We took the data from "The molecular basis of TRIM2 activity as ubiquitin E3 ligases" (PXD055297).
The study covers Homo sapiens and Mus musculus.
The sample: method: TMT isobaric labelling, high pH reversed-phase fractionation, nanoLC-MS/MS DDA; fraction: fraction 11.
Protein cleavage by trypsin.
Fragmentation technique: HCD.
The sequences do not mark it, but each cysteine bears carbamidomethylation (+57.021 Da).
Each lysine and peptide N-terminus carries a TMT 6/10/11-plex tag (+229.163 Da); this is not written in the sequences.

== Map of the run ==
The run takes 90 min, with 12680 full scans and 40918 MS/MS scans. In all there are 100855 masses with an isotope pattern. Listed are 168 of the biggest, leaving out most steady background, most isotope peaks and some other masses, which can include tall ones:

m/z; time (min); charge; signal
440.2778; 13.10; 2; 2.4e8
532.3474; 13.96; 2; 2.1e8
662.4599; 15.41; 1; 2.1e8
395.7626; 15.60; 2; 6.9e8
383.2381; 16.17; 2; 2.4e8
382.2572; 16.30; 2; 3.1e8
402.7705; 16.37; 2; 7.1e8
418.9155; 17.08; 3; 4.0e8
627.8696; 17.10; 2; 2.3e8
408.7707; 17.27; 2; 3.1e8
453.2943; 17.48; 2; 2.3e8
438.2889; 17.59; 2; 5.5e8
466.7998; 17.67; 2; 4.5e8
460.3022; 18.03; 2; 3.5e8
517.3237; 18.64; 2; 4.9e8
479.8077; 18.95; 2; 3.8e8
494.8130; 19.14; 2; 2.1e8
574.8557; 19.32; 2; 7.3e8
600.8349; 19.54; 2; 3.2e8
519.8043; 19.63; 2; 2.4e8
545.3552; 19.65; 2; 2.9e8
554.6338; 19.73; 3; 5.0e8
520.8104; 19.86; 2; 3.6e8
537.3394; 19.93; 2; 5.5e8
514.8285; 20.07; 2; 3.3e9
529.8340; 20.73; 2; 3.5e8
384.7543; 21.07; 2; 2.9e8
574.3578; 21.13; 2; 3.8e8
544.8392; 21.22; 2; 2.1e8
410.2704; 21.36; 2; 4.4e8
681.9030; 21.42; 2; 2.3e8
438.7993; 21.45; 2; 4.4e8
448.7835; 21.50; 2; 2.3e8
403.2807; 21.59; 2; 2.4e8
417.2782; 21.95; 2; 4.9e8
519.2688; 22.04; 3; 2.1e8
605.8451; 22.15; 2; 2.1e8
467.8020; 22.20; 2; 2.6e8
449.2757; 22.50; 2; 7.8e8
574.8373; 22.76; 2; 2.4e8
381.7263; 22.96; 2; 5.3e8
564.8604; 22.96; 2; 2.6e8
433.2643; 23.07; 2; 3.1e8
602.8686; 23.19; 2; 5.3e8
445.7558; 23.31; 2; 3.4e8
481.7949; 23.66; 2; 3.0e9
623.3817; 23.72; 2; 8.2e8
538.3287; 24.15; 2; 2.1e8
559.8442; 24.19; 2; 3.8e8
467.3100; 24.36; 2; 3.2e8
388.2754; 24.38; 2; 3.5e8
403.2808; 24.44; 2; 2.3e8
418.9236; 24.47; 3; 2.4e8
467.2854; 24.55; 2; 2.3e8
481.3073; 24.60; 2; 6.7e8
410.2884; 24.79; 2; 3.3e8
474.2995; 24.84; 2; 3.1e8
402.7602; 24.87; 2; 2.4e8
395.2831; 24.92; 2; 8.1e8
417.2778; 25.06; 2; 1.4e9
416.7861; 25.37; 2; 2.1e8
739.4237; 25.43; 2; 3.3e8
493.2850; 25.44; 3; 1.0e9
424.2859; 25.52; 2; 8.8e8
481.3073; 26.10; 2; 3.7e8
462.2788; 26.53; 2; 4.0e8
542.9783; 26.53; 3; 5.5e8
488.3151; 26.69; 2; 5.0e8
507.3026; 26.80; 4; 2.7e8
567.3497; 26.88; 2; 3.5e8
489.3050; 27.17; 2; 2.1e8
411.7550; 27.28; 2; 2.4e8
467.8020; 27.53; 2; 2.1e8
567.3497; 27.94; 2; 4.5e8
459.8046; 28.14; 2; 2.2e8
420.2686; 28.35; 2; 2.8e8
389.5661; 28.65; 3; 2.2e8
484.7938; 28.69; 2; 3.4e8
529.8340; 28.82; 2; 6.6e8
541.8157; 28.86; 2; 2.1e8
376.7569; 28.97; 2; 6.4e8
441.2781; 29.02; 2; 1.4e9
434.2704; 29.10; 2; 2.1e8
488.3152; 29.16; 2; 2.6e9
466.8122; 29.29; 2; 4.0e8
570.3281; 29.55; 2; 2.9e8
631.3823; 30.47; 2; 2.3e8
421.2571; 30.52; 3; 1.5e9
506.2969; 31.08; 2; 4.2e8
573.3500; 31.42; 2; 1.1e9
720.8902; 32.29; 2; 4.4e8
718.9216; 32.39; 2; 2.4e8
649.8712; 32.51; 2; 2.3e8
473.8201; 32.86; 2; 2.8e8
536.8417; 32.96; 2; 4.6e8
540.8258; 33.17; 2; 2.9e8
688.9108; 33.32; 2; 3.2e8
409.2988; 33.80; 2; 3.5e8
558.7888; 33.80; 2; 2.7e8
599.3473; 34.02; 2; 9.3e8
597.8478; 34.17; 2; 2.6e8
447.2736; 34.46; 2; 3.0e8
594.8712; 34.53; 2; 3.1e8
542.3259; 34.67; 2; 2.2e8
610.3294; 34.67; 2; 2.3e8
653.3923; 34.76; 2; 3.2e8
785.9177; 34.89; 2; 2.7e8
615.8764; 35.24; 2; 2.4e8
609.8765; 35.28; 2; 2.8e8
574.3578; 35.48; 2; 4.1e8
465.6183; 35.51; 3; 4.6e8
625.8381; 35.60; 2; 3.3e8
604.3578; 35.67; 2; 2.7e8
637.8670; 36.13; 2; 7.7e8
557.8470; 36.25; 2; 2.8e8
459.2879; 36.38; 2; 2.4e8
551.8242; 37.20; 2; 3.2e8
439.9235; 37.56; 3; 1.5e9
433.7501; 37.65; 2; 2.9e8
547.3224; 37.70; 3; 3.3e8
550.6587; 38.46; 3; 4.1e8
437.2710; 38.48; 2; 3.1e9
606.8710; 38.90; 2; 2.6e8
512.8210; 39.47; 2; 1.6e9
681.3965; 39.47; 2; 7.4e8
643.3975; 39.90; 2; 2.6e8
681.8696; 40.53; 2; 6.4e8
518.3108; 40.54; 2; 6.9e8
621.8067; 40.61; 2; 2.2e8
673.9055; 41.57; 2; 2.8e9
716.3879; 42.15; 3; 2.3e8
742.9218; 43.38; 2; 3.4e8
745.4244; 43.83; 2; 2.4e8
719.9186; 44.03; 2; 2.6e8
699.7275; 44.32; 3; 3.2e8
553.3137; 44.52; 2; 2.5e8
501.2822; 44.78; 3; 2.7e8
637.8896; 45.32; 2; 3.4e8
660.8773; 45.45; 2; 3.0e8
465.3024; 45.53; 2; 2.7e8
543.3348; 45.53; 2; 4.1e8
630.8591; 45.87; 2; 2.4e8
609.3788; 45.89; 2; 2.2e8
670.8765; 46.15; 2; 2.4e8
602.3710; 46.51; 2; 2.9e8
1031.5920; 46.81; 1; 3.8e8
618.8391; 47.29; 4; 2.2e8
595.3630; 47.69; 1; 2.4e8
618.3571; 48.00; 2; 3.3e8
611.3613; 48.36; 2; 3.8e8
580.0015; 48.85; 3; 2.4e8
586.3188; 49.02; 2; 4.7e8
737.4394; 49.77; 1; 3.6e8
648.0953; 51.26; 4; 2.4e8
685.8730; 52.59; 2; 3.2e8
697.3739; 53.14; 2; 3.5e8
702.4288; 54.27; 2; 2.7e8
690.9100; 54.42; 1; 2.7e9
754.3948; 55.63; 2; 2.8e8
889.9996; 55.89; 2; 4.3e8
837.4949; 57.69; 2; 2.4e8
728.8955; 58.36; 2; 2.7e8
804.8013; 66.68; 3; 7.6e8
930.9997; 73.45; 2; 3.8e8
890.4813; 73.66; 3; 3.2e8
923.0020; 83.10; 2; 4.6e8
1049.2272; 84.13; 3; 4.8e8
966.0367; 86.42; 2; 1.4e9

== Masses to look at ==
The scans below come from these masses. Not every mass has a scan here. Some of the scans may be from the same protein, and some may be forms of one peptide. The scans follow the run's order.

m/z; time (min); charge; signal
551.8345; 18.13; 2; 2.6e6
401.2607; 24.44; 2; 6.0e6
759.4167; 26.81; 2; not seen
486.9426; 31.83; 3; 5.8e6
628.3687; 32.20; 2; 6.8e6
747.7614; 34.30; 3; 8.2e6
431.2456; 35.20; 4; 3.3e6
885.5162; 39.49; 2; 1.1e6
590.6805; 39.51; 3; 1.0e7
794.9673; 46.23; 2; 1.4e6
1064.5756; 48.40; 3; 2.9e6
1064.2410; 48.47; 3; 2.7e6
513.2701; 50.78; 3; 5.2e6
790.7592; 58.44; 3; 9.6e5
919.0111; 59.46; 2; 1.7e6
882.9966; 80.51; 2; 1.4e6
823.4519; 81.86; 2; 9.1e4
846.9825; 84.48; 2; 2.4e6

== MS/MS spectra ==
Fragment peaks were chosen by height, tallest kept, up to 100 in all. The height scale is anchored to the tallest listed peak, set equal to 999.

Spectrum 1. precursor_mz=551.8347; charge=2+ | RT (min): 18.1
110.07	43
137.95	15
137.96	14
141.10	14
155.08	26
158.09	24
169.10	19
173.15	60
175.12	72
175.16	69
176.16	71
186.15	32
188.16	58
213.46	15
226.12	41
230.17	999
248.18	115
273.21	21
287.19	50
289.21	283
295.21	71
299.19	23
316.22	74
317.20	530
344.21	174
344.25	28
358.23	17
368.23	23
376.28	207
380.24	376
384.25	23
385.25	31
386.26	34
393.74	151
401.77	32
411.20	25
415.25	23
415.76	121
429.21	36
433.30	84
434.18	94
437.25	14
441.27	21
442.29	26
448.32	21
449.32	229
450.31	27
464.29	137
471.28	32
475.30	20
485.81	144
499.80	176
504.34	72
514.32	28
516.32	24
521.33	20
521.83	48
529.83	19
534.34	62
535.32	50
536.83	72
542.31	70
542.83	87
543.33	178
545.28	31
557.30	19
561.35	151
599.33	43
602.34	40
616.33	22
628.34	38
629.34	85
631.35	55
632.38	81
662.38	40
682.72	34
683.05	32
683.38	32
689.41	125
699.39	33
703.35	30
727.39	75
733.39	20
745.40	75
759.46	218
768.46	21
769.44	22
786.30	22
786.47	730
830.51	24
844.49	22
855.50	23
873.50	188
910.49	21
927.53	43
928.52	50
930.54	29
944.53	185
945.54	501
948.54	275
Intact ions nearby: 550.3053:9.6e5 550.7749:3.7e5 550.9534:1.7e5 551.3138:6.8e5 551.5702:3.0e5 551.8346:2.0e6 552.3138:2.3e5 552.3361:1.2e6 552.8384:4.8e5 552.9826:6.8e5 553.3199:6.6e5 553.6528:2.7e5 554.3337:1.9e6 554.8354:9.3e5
First choice: SPGAGQK - 0.98
Source protein: Sphingomyelin phosphodiesterase 3 (Smpd3, Q9JJY3) (or a close relative)
Ions assigned: internal-PGA 226.12; whole tag 230.17; a1 289.21; b1 317.20; y1 376.28; a2 386.26; y6++ 393.74; internal-PGAGQ 411.20; b3 471.28; y2 504.34; a4 514.32; b4 542.31; prec-H2O++ 542.83; y3 561.35; b5 599.33; y5 689.41; b6 727.39; y6-NH3 769.44; y6 786.47

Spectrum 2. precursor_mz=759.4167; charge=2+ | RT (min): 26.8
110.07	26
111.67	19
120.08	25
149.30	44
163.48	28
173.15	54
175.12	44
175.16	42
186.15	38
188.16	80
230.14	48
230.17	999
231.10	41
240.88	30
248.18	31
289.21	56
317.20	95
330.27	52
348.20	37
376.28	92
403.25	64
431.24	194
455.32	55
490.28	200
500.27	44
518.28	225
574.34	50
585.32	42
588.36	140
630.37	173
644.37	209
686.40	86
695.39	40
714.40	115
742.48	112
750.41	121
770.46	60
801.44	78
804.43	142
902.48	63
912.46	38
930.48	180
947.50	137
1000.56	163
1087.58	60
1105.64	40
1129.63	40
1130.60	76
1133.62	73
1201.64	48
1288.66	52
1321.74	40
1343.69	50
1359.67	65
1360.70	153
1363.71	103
First choice: SNSPVSEKPD - 0.99
Source protein: Protein kinase C binding protein 1 (Zmynd8, Q80Y82)
Ions assigned: whole tag 230.17; y2 231.10; a1 289.21; b1 317.20; a2 403.25; b2 431.24; internal-KP 455.32; a3 490.28; b3-H2O 500.27; b3 518.28; internal-SEK 574.34; y3 588.36; b8++ 644.37; a5 686.40; b5 714.40; prec-H2O++ 750.41; internal-PVSEK 770.46; b6 801.44; y5 804.43; a7 902.48; b7-H2O 912.46; b7 930.48; y7 1000.56; y8 1087.58; y9 1201.64

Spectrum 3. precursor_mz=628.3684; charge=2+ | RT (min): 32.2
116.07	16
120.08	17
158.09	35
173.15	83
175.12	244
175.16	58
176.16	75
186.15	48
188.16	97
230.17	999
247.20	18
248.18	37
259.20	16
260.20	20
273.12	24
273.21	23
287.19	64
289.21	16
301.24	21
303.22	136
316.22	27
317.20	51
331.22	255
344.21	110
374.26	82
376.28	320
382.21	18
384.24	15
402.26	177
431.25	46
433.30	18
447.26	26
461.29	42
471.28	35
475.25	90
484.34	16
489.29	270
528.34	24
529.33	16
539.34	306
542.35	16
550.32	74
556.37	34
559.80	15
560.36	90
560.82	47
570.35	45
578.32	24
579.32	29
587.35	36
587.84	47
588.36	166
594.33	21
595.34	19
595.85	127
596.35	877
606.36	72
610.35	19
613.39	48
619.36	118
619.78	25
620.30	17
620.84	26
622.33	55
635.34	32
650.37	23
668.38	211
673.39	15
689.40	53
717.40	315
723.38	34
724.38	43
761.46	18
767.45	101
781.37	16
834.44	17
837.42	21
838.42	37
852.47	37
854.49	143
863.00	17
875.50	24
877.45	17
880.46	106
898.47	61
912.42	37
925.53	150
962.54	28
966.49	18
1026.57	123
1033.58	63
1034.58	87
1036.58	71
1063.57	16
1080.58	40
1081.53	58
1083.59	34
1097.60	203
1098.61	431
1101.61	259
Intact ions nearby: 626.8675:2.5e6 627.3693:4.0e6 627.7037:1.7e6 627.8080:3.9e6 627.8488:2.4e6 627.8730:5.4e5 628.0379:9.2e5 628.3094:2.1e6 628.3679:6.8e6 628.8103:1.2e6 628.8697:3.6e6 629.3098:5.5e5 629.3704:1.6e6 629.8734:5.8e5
First choice: TASVEYK - 0.99
Source protein: Sphingomyelin phosphodiesterase 3 (Smpd3, Q9JJY3)
Ions assigned: whole tag 230.17; a1 303.22; b1 331.22; a2 374.26; y1 376.28; b2-H2O 384.24; b2 402.26; a3 461.29; b3-H2O 471.28; b3 489.29; y2 539.34; b4-H2O 570.35; b4 588.36; prec-H2O++ 619.36; y3-H2O 650.37; y3 668.38; a5 689.40; b5 717.40; y4 767.45; a6 852.47; y5 854.49; b6 880.46; y6 925.53

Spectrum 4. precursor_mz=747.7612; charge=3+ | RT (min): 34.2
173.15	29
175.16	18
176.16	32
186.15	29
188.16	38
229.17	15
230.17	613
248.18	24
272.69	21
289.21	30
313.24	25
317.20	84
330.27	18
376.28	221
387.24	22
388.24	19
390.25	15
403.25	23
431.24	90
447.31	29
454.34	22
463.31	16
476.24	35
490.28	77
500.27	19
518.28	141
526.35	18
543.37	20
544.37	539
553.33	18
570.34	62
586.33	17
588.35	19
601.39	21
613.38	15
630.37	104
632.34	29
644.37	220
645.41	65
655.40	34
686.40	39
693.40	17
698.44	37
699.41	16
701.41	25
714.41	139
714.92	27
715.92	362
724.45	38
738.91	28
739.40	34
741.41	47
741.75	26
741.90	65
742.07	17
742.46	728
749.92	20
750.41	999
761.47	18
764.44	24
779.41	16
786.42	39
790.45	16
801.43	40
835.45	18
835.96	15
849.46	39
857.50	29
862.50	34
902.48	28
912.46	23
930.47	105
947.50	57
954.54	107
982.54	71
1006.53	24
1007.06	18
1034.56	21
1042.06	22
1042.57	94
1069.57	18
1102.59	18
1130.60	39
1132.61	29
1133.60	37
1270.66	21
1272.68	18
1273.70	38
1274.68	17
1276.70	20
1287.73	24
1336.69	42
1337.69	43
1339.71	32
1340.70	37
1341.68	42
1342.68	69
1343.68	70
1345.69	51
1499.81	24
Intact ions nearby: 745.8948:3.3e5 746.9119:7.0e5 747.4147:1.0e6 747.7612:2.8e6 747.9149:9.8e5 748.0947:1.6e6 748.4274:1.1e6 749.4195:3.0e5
Relative to scan 2, this peptide measures about 723.44 Da heavier. Recurring here: that scan's b1, b2, b3, b6, b7 and b8++. Shifted by that mass: scan 2's y2 to 954.54 (y7 here).
First choice: SNSPVSEKPDPTPAK - 0.99
Source protein: Protein kinase C binding protein 1 (Zmynd8, Q80Y82)
Ions assigned: whole tag 230.17; y3++ 272.69; a1 289.21; b1 317.20; y1 376.28; a2 403.25; b2 431.24; y2 447.31; a3 490.28; b3-H2O 500.27; b3 518.28; y3-H2O 526.35; y3 544.37; internal-KPD 570.34; b8++ 644.37; y4 645.41; y5-H2O 724.45; b10-H2O++ 741.41; prec-H2O+++ 741.75; b10-NH3++ 741.90; y5 742.46; b10++ 750.41; y10++ 764.44; b6 801.43; b12++ 849.46; y6 857.50; y12++ 862.50; b7-H2O 912.46; b7 930.47; y7 954.54; b8 1287.73; b10 1499.81

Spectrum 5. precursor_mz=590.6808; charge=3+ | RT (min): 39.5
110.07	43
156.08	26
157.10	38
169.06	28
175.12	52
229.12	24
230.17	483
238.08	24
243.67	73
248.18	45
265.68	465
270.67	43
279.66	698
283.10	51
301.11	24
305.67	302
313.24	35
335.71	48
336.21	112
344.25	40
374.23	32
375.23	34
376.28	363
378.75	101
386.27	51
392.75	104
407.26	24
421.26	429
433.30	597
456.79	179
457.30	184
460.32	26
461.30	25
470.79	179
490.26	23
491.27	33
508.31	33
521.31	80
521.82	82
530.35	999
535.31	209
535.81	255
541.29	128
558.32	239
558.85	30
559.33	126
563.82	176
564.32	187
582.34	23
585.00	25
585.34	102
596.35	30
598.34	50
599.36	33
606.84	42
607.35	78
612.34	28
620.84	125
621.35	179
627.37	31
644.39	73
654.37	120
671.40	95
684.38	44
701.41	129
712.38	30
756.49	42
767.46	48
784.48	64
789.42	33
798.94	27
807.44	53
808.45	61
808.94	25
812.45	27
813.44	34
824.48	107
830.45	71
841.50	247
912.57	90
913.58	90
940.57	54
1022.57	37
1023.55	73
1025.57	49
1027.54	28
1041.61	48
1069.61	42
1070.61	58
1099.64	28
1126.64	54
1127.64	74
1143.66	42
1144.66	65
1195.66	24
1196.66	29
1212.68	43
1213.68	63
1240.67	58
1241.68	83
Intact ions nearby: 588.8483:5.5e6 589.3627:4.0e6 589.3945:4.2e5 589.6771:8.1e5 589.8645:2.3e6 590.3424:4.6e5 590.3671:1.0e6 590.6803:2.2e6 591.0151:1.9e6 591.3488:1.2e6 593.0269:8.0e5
First choice: RGDIIGVEGNPGK - 0.99
Source protein: Lysine--tRNA ligase (Kars1, Q99MN1)
Ions assigned: internal-GV 157.10; internal-DI 229.12; whole tag 230.17; y3++ 265.68; b3++ 279.66; internal-EGN-H2O 283.10; internal-EGN 301.11; b4++ 336.21; y1 376.28; b1 386.27; b5++ 392.75; b6++ 421.26; y2 433.30; b7++ 470.79; y3 530.35; b8++ 535.31; b8++ isotope 535.81; b3-NH3 541.29; b3 558.32; b9++ 563.82; b9++ isotope 564.32; prec-NH3+++ 585.00; b10++ 620.84; b10++ isotope 621.35; y4-NH3 627.37; y4 644.39; b4-NH3 654.37; b4 671.40; y5-NH3 684.38; y5 701.41; a5 756.49; b5-NH3 767.46; b5 784.48; y6-H2O 812.45; b6-NH3 824.48; y6 830.45; b6 841.50; b7 940.57; b8 1069.61; y9 1099.64; b9 1126.64; b9 isotope 1127.64; a10 1212.68; a10 isotope 1213.68; b10 1240.67; b10 isotope 1241.68

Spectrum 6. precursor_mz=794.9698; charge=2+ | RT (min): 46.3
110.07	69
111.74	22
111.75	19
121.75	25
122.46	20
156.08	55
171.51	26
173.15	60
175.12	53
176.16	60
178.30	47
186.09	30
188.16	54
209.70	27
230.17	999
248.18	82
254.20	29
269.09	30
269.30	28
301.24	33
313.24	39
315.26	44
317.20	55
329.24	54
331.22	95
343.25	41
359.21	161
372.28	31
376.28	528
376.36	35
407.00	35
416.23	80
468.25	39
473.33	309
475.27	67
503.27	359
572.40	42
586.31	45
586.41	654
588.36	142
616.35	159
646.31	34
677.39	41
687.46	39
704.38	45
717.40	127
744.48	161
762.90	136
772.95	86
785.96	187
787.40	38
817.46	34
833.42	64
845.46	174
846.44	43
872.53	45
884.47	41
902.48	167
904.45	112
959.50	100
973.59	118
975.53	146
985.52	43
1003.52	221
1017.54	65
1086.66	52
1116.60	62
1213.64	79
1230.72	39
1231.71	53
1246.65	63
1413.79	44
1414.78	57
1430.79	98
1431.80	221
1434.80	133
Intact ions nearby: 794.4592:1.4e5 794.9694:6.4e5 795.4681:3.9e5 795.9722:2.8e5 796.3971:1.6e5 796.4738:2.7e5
First choice: EGSITQGTPLK - 0.99
Source protein: Nuclear receptor corepressor 2 (Ncor2, Q9WU42)
Ions assigned: internal-QG 186.09; whole tag 230.17; a1 331.22; b1 359.21; y1 376.28; b2 416.23; a3 475.27; b3 503.27; y3 586.41; a4 588.36; b4 616.35; y4 687.46; b5 717.40; y5 744.48; prec-H2O++ 785.96; a6 817.46; b6 845.46; b7-H2O 884.47; b7 902.48; y7 973.59; a8 975.53; b8-H2O 985.52; b8 1003.52; y8 1086.66; y10 1230.72

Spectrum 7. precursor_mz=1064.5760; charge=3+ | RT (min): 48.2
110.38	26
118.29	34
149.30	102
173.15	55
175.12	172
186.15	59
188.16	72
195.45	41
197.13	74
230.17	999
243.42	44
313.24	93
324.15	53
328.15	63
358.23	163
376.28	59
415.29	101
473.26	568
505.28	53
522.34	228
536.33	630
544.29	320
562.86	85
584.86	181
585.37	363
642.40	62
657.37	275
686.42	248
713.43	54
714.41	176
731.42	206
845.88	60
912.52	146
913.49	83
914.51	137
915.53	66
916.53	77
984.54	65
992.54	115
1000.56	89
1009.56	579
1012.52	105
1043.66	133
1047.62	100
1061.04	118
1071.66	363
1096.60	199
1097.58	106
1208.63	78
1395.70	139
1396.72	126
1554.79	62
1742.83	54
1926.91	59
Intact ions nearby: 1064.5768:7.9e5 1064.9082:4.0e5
First choice: QDAIGKPPPSSTSAGNQSPPETPVLTR as its M+1 isotope - 0.55; or QDAIGKPPPSSTSAGN[Deamidated]QSPPETPVLTR - 0.20; or QDAIGKPPPSSTSAGNQ[Deamidated]SPPETPVLTR - 0.10
Source protein: Protein kinase C binding protein 1 (Zmynd8, Q80Y82)
Ions assigned (first sequence): y1 175.12; internal-PV 197.13; whole tag 230.17; internal-PPE 324.15; internal-PET 328.15; b1 358.23; internal-GK 415.29; b2 473.26; y9++ 505.28; b6++ 536.33; b3 544.29; b7++ 584.86; y5 585.37; b4 657.37; y6 686.42; b5 714.41; y8 912.52; y9-NH3 992.54; y9 1009.56; a6 1043.66; b6 1071.66; y10 1096.60; y13 1395.70

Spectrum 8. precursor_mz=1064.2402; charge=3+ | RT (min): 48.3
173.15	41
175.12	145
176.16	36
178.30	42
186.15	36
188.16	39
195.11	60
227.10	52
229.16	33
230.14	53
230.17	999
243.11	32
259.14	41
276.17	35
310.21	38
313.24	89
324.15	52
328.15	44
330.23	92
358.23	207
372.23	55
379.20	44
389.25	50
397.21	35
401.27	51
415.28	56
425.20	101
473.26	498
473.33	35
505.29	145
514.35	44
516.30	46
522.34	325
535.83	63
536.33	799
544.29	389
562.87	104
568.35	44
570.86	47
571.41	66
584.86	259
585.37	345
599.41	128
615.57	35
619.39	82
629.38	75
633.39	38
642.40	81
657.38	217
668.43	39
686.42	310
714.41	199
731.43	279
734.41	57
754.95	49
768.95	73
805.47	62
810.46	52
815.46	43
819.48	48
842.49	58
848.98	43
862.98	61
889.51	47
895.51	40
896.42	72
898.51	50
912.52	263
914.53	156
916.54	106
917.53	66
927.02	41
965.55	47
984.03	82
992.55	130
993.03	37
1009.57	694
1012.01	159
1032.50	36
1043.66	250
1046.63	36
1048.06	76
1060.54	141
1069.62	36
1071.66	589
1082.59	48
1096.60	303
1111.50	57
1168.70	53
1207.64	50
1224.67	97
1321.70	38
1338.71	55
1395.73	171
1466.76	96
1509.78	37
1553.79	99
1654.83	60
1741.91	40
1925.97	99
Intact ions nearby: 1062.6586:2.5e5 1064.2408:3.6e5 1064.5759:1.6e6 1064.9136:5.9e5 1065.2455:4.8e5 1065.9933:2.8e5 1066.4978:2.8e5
First choice: QDAIGKPPPSSTSAGNQSPPETPVLTR - 0.99
Source protein: Protein kinase C binding protein 1 (Zmynd8, Q80Y82)
Ions assigned: y1 175.12; internal-PP 195.11; internal-PE 227.10; whole tag 230.17; internal-NQ 243.11; y2-NH3 259.14; y2 276.17; internal-PVL 310.21; internal-PET 328.15; a1 330.23; b1 358.23; y3-NH3 372.23; internal-PPPS 379.20; y3 389.25; internal-GK 415.28; internal-PPET 425.20; b2 473.26; y9++ 505.29; a3 516.30; b6++ 536.33; b3 544.29; y5-NH3 568.35; b7++ 584.86; y5 585.37; internal-AIGK 599.41; a4 629.38; b8++ 633.39; b4 657.38; y6 686.42; b5 714.41; b11++ 768.95; b12-H2O++ 810.46; y7 815.46; b12++ 819.48; b13++ 862.98; b14-H2O++ 889.51; b14++ 898.51; y8 912.52; b15++ 927.02; b16++ 984.03; y9-NH3 992.55; y9 1009.57; y20++ 1012.01; a6 1043.66; b17++ 1048.06; y21++ 1060.54; b6 1071.66; b18-H2O++ 1082.59; y10 1096.60; b7 1168.70; y11-NH3 1207.64; y11 1224.67; y12 1338.71; y13 1395.73; y14 1466.76; y15 1553.79; y16 1654.83; y19 1925.97

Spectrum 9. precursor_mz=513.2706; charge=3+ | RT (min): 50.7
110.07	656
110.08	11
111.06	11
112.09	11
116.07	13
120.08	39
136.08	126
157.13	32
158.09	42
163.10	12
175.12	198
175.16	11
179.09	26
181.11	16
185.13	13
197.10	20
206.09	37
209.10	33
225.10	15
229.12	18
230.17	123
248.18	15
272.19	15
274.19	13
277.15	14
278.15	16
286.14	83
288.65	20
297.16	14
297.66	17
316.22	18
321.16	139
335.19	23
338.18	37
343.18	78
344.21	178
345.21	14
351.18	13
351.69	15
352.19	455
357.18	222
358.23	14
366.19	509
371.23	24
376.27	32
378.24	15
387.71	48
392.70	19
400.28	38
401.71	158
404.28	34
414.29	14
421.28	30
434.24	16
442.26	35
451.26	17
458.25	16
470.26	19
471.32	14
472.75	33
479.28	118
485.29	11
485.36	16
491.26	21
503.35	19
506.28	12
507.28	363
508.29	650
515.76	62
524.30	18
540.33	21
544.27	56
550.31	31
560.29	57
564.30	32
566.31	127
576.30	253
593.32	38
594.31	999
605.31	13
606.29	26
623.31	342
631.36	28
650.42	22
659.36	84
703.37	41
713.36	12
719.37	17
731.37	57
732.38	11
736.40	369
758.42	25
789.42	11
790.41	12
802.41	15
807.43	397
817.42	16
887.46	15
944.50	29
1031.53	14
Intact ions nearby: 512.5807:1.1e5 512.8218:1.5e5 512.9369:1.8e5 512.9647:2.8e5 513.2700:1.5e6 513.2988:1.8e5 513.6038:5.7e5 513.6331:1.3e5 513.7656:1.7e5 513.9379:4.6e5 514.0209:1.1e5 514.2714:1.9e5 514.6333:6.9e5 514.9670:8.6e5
First choice: NYSHALDGLYR - 0.99
Source protein: Mitochondrial dicarboxylate carrier (Slc25a10, Q9QZD8)
Ions assigned: imm. H 110.07; imm. R-NH3 112.09; imm. Y 136.08; internal-AL-CO 157.13; y1-NH3 158.09; y1 175.12; internal-HA-CO 181.11; internal-AL 185.13; internal-SH-CO 197.10; internal-HA 209.10; internal-SH 225.10; internal-LD 229.12; whole tag 230.17; internal-LY 277.15; internal-LDG 286.14; a1 316.22; y2-NH3 321.16; y2 338.18; b1 344.21; b4-H2O++ 357.18; b4++ 366.19; b5-H2O++ 392.70; b5++ 401.71; y3-NH3 434.24; y3 451.26; b6++ 458.25; y8++ 472.75; a2 479.28; y4-NH3 491.26; b2 507.28; y4 508.29; b7++ 515.76; b8++ 544.27; a3 566.31; b3-H2O 576.30; b3 594.31; y5-H2O 605.31; y5-NH3 606.29; y5 623.31; a4 703.37; b4-H2O 713.36; y6-NH3 719.37; b4 731.37; y6 736.40; y7-H2O 789.42; y7-NH3 790.41; b5 802.41; y7 807.43; y8 944.50; y9 1031.53

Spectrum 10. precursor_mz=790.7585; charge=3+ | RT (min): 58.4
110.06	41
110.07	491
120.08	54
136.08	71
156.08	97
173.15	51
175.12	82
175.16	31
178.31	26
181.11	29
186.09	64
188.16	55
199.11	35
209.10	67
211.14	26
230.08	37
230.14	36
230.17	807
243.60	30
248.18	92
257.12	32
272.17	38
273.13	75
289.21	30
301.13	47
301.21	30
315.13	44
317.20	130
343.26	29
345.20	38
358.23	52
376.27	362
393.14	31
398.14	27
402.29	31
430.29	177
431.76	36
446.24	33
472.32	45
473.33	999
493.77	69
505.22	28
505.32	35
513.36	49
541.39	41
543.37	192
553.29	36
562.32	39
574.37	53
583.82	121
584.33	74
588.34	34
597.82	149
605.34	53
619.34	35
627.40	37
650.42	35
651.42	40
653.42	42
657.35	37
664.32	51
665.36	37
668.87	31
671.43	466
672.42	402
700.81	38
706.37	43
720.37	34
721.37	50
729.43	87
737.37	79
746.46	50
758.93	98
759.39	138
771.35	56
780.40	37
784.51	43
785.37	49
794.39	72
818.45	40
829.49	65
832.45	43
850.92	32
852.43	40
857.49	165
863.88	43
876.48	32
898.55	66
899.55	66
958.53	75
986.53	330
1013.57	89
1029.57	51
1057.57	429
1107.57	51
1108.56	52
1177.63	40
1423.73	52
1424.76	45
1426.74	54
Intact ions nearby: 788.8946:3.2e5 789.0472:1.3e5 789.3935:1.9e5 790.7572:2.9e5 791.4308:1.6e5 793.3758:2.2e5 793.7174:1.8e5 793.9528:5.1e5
First choice: SLLEGQEAHYN[Deamidated]NLPTPK - 0.80; or SLLEGQEAHYNN[Deamidated]LPTPK - 0.20
The doubt is over which residue is modified.
Source protein: Keratin, type I cytoskeletal 19 (Krt19, P19001) (or a close relative)
Ions assigned (first sequence): imm. H 110.07; imm. Y 136.08; internal-AH-CO 181.11; internal-GQ 186.09; internal-PT 199.11; internal-AH 209.10; internal-LP 211.14; internal-N[Deamidated]N 230.08; whole tag 230.17; internal-HY-CO 273.13; a1 289.21; internal-HY 301.13; internal-EGQ 315.13; b1 317.20; y1 376.27; internal-YN[Deamidated]N 393.14; a2 402.29; b2 430.29; y2 473.33; b3 543.37; y3 574.37; b9++ 597.82; y4-H2O 653.42; y9++ 657.35; y4 671.43; b4 672.42; b5 729.43; y5 784.51; b12-NH3++ 785.37; b6 857.49; y6 898.55; y6 isotope 899.55; b7 986.53; y7 1013.57; a8 1029.57; b8 1057.57

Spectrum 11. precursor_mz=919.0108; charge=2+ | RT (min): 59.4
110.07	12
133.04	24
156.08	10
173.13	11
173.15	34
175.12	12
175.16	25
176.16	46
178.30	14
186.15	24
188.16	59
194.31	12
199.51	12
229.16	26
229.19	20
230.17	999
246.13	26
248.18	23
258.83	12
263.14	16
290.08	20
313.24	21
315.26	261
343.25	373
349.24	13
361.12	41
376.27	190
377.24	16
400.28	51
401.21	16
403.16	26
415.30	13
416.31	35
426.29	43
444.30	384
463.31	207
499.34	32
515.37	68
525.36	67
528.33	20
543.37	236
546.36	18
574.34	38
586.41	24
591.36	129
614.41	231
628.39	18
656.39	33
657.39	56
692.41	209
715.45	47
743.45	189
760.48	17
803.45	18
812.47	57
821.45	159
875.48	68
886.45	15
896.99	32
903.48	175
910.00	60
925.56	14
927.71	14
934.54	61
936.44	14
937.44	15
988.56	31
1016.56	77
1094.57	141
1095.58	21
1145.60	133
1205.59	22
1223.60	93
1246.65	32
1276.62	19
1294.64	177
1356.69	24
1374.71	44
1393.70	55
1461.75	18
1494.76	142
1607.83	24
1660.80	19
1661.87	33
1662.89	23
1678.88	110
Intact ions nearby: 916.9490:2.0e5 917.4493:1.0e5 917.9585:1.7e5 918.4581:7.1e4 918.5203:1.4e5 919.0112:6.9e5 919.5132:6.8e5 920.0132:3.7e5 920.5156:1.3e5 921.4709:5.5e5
First choice: ITVAECIETQSK - 0.99
Source protein: Protein kinase C binding protein 1 (Zmynd8, Q80Y82)
Ions assigned: imm. C(cam) 133.04; whole tag 230.17; internal-EC 290.08; a1 315.26; b1 343.25; internal-AEC 361.12; y1 376.27; internal-ECI 403.16; a2 416.31; b2-H2O 426.29; b2 444.30; y2 463.31; a3 515.37; b3-H2O 525.36; b3 543.37; y3-NH3 574.34; a4 586.41; y3 591.36; b4 614.41; y4 692.41; a5 715.45; b5 743.45; y5-H2O 803.45; y5 821.45; a6 875.48; b6 903.48; prec-H2O++ 910.00; y6 934.54; a7 988.56; b7 1016.56; y7 1094.57; b8 1145.60; y8-H2O 1205.59; y8 1223.60; b9 1246.65; y9 1294.64; b10-H2O 1356.69; b10 1374.71; y10 1393.70; b11 1461.75; y11 1494.76

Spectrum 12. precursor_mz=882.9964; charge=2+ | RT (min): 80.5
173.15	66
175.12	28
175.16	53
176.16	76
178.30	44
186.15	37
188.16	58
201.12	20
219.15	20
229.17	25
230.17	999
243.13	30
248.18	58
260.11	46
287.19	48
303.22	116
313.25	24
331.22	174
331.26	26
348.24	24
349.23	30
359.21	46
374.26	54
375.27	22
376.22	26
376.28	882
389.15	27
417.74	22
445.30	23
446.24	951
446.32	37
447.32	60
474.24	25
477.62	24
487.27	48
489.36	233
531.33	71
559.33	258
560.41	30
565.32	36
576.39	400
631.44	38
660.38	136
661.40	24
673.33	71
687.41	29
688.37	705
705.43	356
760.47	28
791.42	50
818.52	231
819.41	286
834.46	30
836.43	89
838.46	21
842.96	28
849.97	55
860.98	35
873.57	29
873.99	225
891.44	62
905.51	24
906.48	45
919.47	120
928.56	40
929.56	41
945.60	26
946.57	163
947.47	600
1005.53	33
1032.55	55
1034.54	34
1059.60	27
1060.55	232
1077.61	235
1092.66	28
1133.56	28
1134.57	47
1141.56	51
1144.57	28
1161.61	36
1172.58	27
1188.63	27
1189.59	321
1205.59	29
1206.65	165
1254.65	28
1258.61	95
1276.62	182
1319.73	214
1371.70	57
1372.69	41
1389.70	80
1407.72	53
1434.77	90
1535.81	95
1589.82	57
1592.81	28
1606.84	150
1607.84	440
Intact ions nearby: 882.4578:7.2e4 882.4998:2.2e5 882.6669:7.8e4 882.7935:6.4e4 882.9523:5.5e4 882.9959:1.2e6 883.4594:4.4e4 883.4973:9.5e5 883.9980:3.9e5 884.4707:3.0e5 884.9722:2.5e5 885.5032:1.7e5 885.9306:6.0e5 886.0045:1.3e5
First choice: TDLEMQIESLK - 0.99
Source protein: Keratin, type I cytoskeletal 19 (Krt19, P19001) (or a close relative)
Ions assigned: internal-SL 201.12; whole tag 230.17; internal-LE 243.13; internal-MQ 260.11; a1 303.22; b1 331.22; y1 376.28; b2 446.24; y2 489.36; a3 531.33; b3 559.33; y3 576.39; y9++ 660.38; y4-H2O 687.41; b4 688.37; y4 705.43; a5 791.42; y5 818.52; b5 819.41; prec-H2O++ 873.99; a6 919.47; y6-H2O 928.56; y6-NH3 929.56; y6 946.57; b6 947.47; a7 1032.55; y7-H2O 1059.60; b7 1060.55; y7 1077.61; b8-NH3 1172.58; y8-H2O 1188.63; b8 1189.59; y8 1206.65; b9-H2O 1258.61; b9 1276.62; y9 1319.73; b10-H2O 1371.70; b10-NH3 1372.69; b10 1389.70; y10 1434.77

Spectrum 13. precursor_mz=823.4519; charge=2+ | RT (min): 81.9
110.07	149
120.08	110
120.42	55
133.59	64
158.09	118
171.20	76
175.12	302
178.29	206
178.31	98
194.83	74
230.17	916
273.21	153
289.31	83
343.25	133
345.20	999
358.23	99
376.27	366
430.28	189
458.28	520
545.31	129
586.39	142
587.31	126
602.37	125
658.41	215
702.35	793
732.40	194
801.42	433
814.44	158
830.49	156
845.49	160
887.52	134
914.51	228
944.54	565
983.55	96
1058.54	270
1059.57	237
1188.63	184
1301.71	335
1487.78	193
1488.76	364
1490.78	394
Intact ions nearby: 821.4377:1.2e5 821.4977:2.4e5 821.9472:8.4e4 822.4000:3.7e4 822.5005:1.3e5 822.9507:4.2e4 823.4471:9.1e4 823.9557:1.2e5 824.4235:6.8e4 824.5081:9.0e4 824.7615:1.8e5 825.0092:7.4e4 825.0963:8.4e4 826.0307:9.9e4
First choice: DIEDVLSGIQTAR - 0.99
Source protein: Calcium uptake protein 2, mitochondrial (Micu2, Q8CD10)
Ions assigned: y1-NH3 158.09; y1 175.12; whole tag 230.17; b1 345.20; a2 430.28; b2 458.28; b4 702.35; y7 732.40; b5 801.42; prec-H2O++ 814.44; y8 845.49; b6 914.51; y9 944.54; b8 1058.54; y10 1059.57; y11 1188.63; y12 1301.71

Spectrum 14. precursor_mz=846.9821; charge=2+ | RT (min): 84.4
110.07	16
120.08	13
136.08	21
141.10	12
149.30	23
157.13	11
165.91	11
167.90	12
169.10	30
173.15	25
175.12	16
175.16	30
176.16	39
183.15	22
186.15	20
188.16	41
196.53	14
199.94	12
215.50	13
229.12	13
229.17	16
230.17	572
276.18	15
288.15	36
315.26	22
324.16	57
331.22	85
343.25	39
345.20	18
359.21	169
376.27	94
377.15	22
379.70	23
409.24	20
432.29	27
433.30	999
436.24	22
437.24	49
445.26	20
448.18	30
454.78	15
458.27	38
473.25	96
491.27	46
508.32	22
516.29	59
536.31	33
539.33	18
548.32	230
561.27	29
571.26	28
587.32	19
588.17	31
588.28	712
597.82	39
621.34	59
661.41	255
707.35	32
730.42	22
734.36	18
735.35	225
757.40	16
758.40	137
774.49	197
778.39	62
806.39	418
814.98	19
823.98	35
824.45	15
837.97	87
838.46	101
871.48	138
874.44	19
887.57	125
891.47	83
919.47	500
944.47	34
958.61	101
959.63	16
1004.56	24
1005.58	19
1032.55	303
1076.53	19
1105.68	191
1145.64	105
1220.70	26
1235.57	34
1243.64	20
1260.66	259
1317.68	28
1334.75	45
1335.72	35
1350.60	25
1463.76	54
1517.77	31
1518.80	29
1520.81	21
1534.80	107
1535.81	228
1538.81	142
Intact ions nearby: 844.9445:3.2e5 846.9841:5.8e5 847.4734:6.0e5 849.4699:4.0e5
First choice: ENDFALIIDGK - 0.99
Source protein: Phospholipid-transporting ATPase IA (Atp8a1, P70704)
Ions assigned: imm. F 120.08; internal-ID 229.12; whole tag 230.17; a1 331.22; b1 359.21; y1 376.27; internal-NDF 377.15; y2 433.30; a2 445.26; internal-NDFA 448.18; b2 473.25; y3 548.32; b3-NH3 571.26; b3 588.28; y4 661.41; a4 707.35; b4 735.35; y5 774.49; a5 778.39; b5 806.39; prec-H2O++ 837.97; prec-NH3++ 838.46; y6 887.57; a6 891.47; b6 919.47; y7 958.61; a7 1004.56; b7 1032.55; y8 1105.68; b8 1145.64; y9 1220.70; b9-NH3 1243.64; b9 1260.66; b10 1317.68; y10 1334.75

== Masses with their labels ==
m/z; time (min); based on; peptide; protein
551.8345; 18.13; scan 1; SPGAGQK; Smpd3 (or a close relative)
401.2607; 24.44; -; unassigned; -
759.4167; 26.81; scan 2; SNSPVSEKPD; Zmynd8
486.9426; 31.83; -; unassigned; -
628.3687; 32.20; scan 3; TASVEYK; Smpd3
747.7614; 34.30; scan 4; SNSPVSEKPDPTPAK; Zmynd8
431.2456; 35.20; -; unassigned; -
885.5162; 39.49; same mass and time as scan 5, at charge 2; RGDIIGVEGNPGK; Kars1
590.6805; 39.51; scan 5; RGDIIGVEGNPGK; Kars1
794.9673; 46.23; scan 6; EGSITQGTPLK; Ncor2
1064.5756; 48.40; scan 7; QDAIGKPPPSSTSAGNQSPPETPVLTR as its M+1 isotope (modification uncertain); Zmynd8
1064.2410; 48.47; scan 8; QDAIGKPPPSSTSAGNQSPPETPVLTR; Zmynd8
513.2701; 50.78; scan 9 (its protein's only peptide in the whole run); NYSHALDGLYR; Slc25a10 (rests on one peptide)
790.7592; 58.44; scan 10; SLLEGQEAHYN[Deamidated]NLPTPK (site uncertain); Krt19 (or a close relative)
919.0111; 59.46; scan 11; ITVAECIETQSK; Zmynd8
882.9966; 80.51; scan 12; TDLEMQIESLK; Krt19 (or a close relative)
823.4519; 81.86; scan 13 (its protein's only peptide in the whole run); DIEDVLSGIQTAR; Micu2 (rests on one peptide)
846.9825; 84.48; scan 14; ENDFALIIDGK; Atp8a1

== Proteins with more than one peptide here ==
- Scans 1 and 3: 2 peptides of Sphingomyelin phosphodiesterase 3 (Smpd3, Q9JJY3). These scans cover residues 206-212 and 587-593 of its 655 residues. 1 of the peptides could also come from a close relative.
- Scans 2, 4, 7, 8 and 11: 4 peptides of Protein kinase C binding protein 1 (Zmynd8, Q80Y82). These scans cover residues 157-168, 676-690 and 766-792 of its 1255 residues.
- Scans 10 and 12: 2 peptides of Keratin, type I cytoskeletal 19 (Krt19, P19001). These scans cover residues 201-211 and 385-401 of its 403 residues.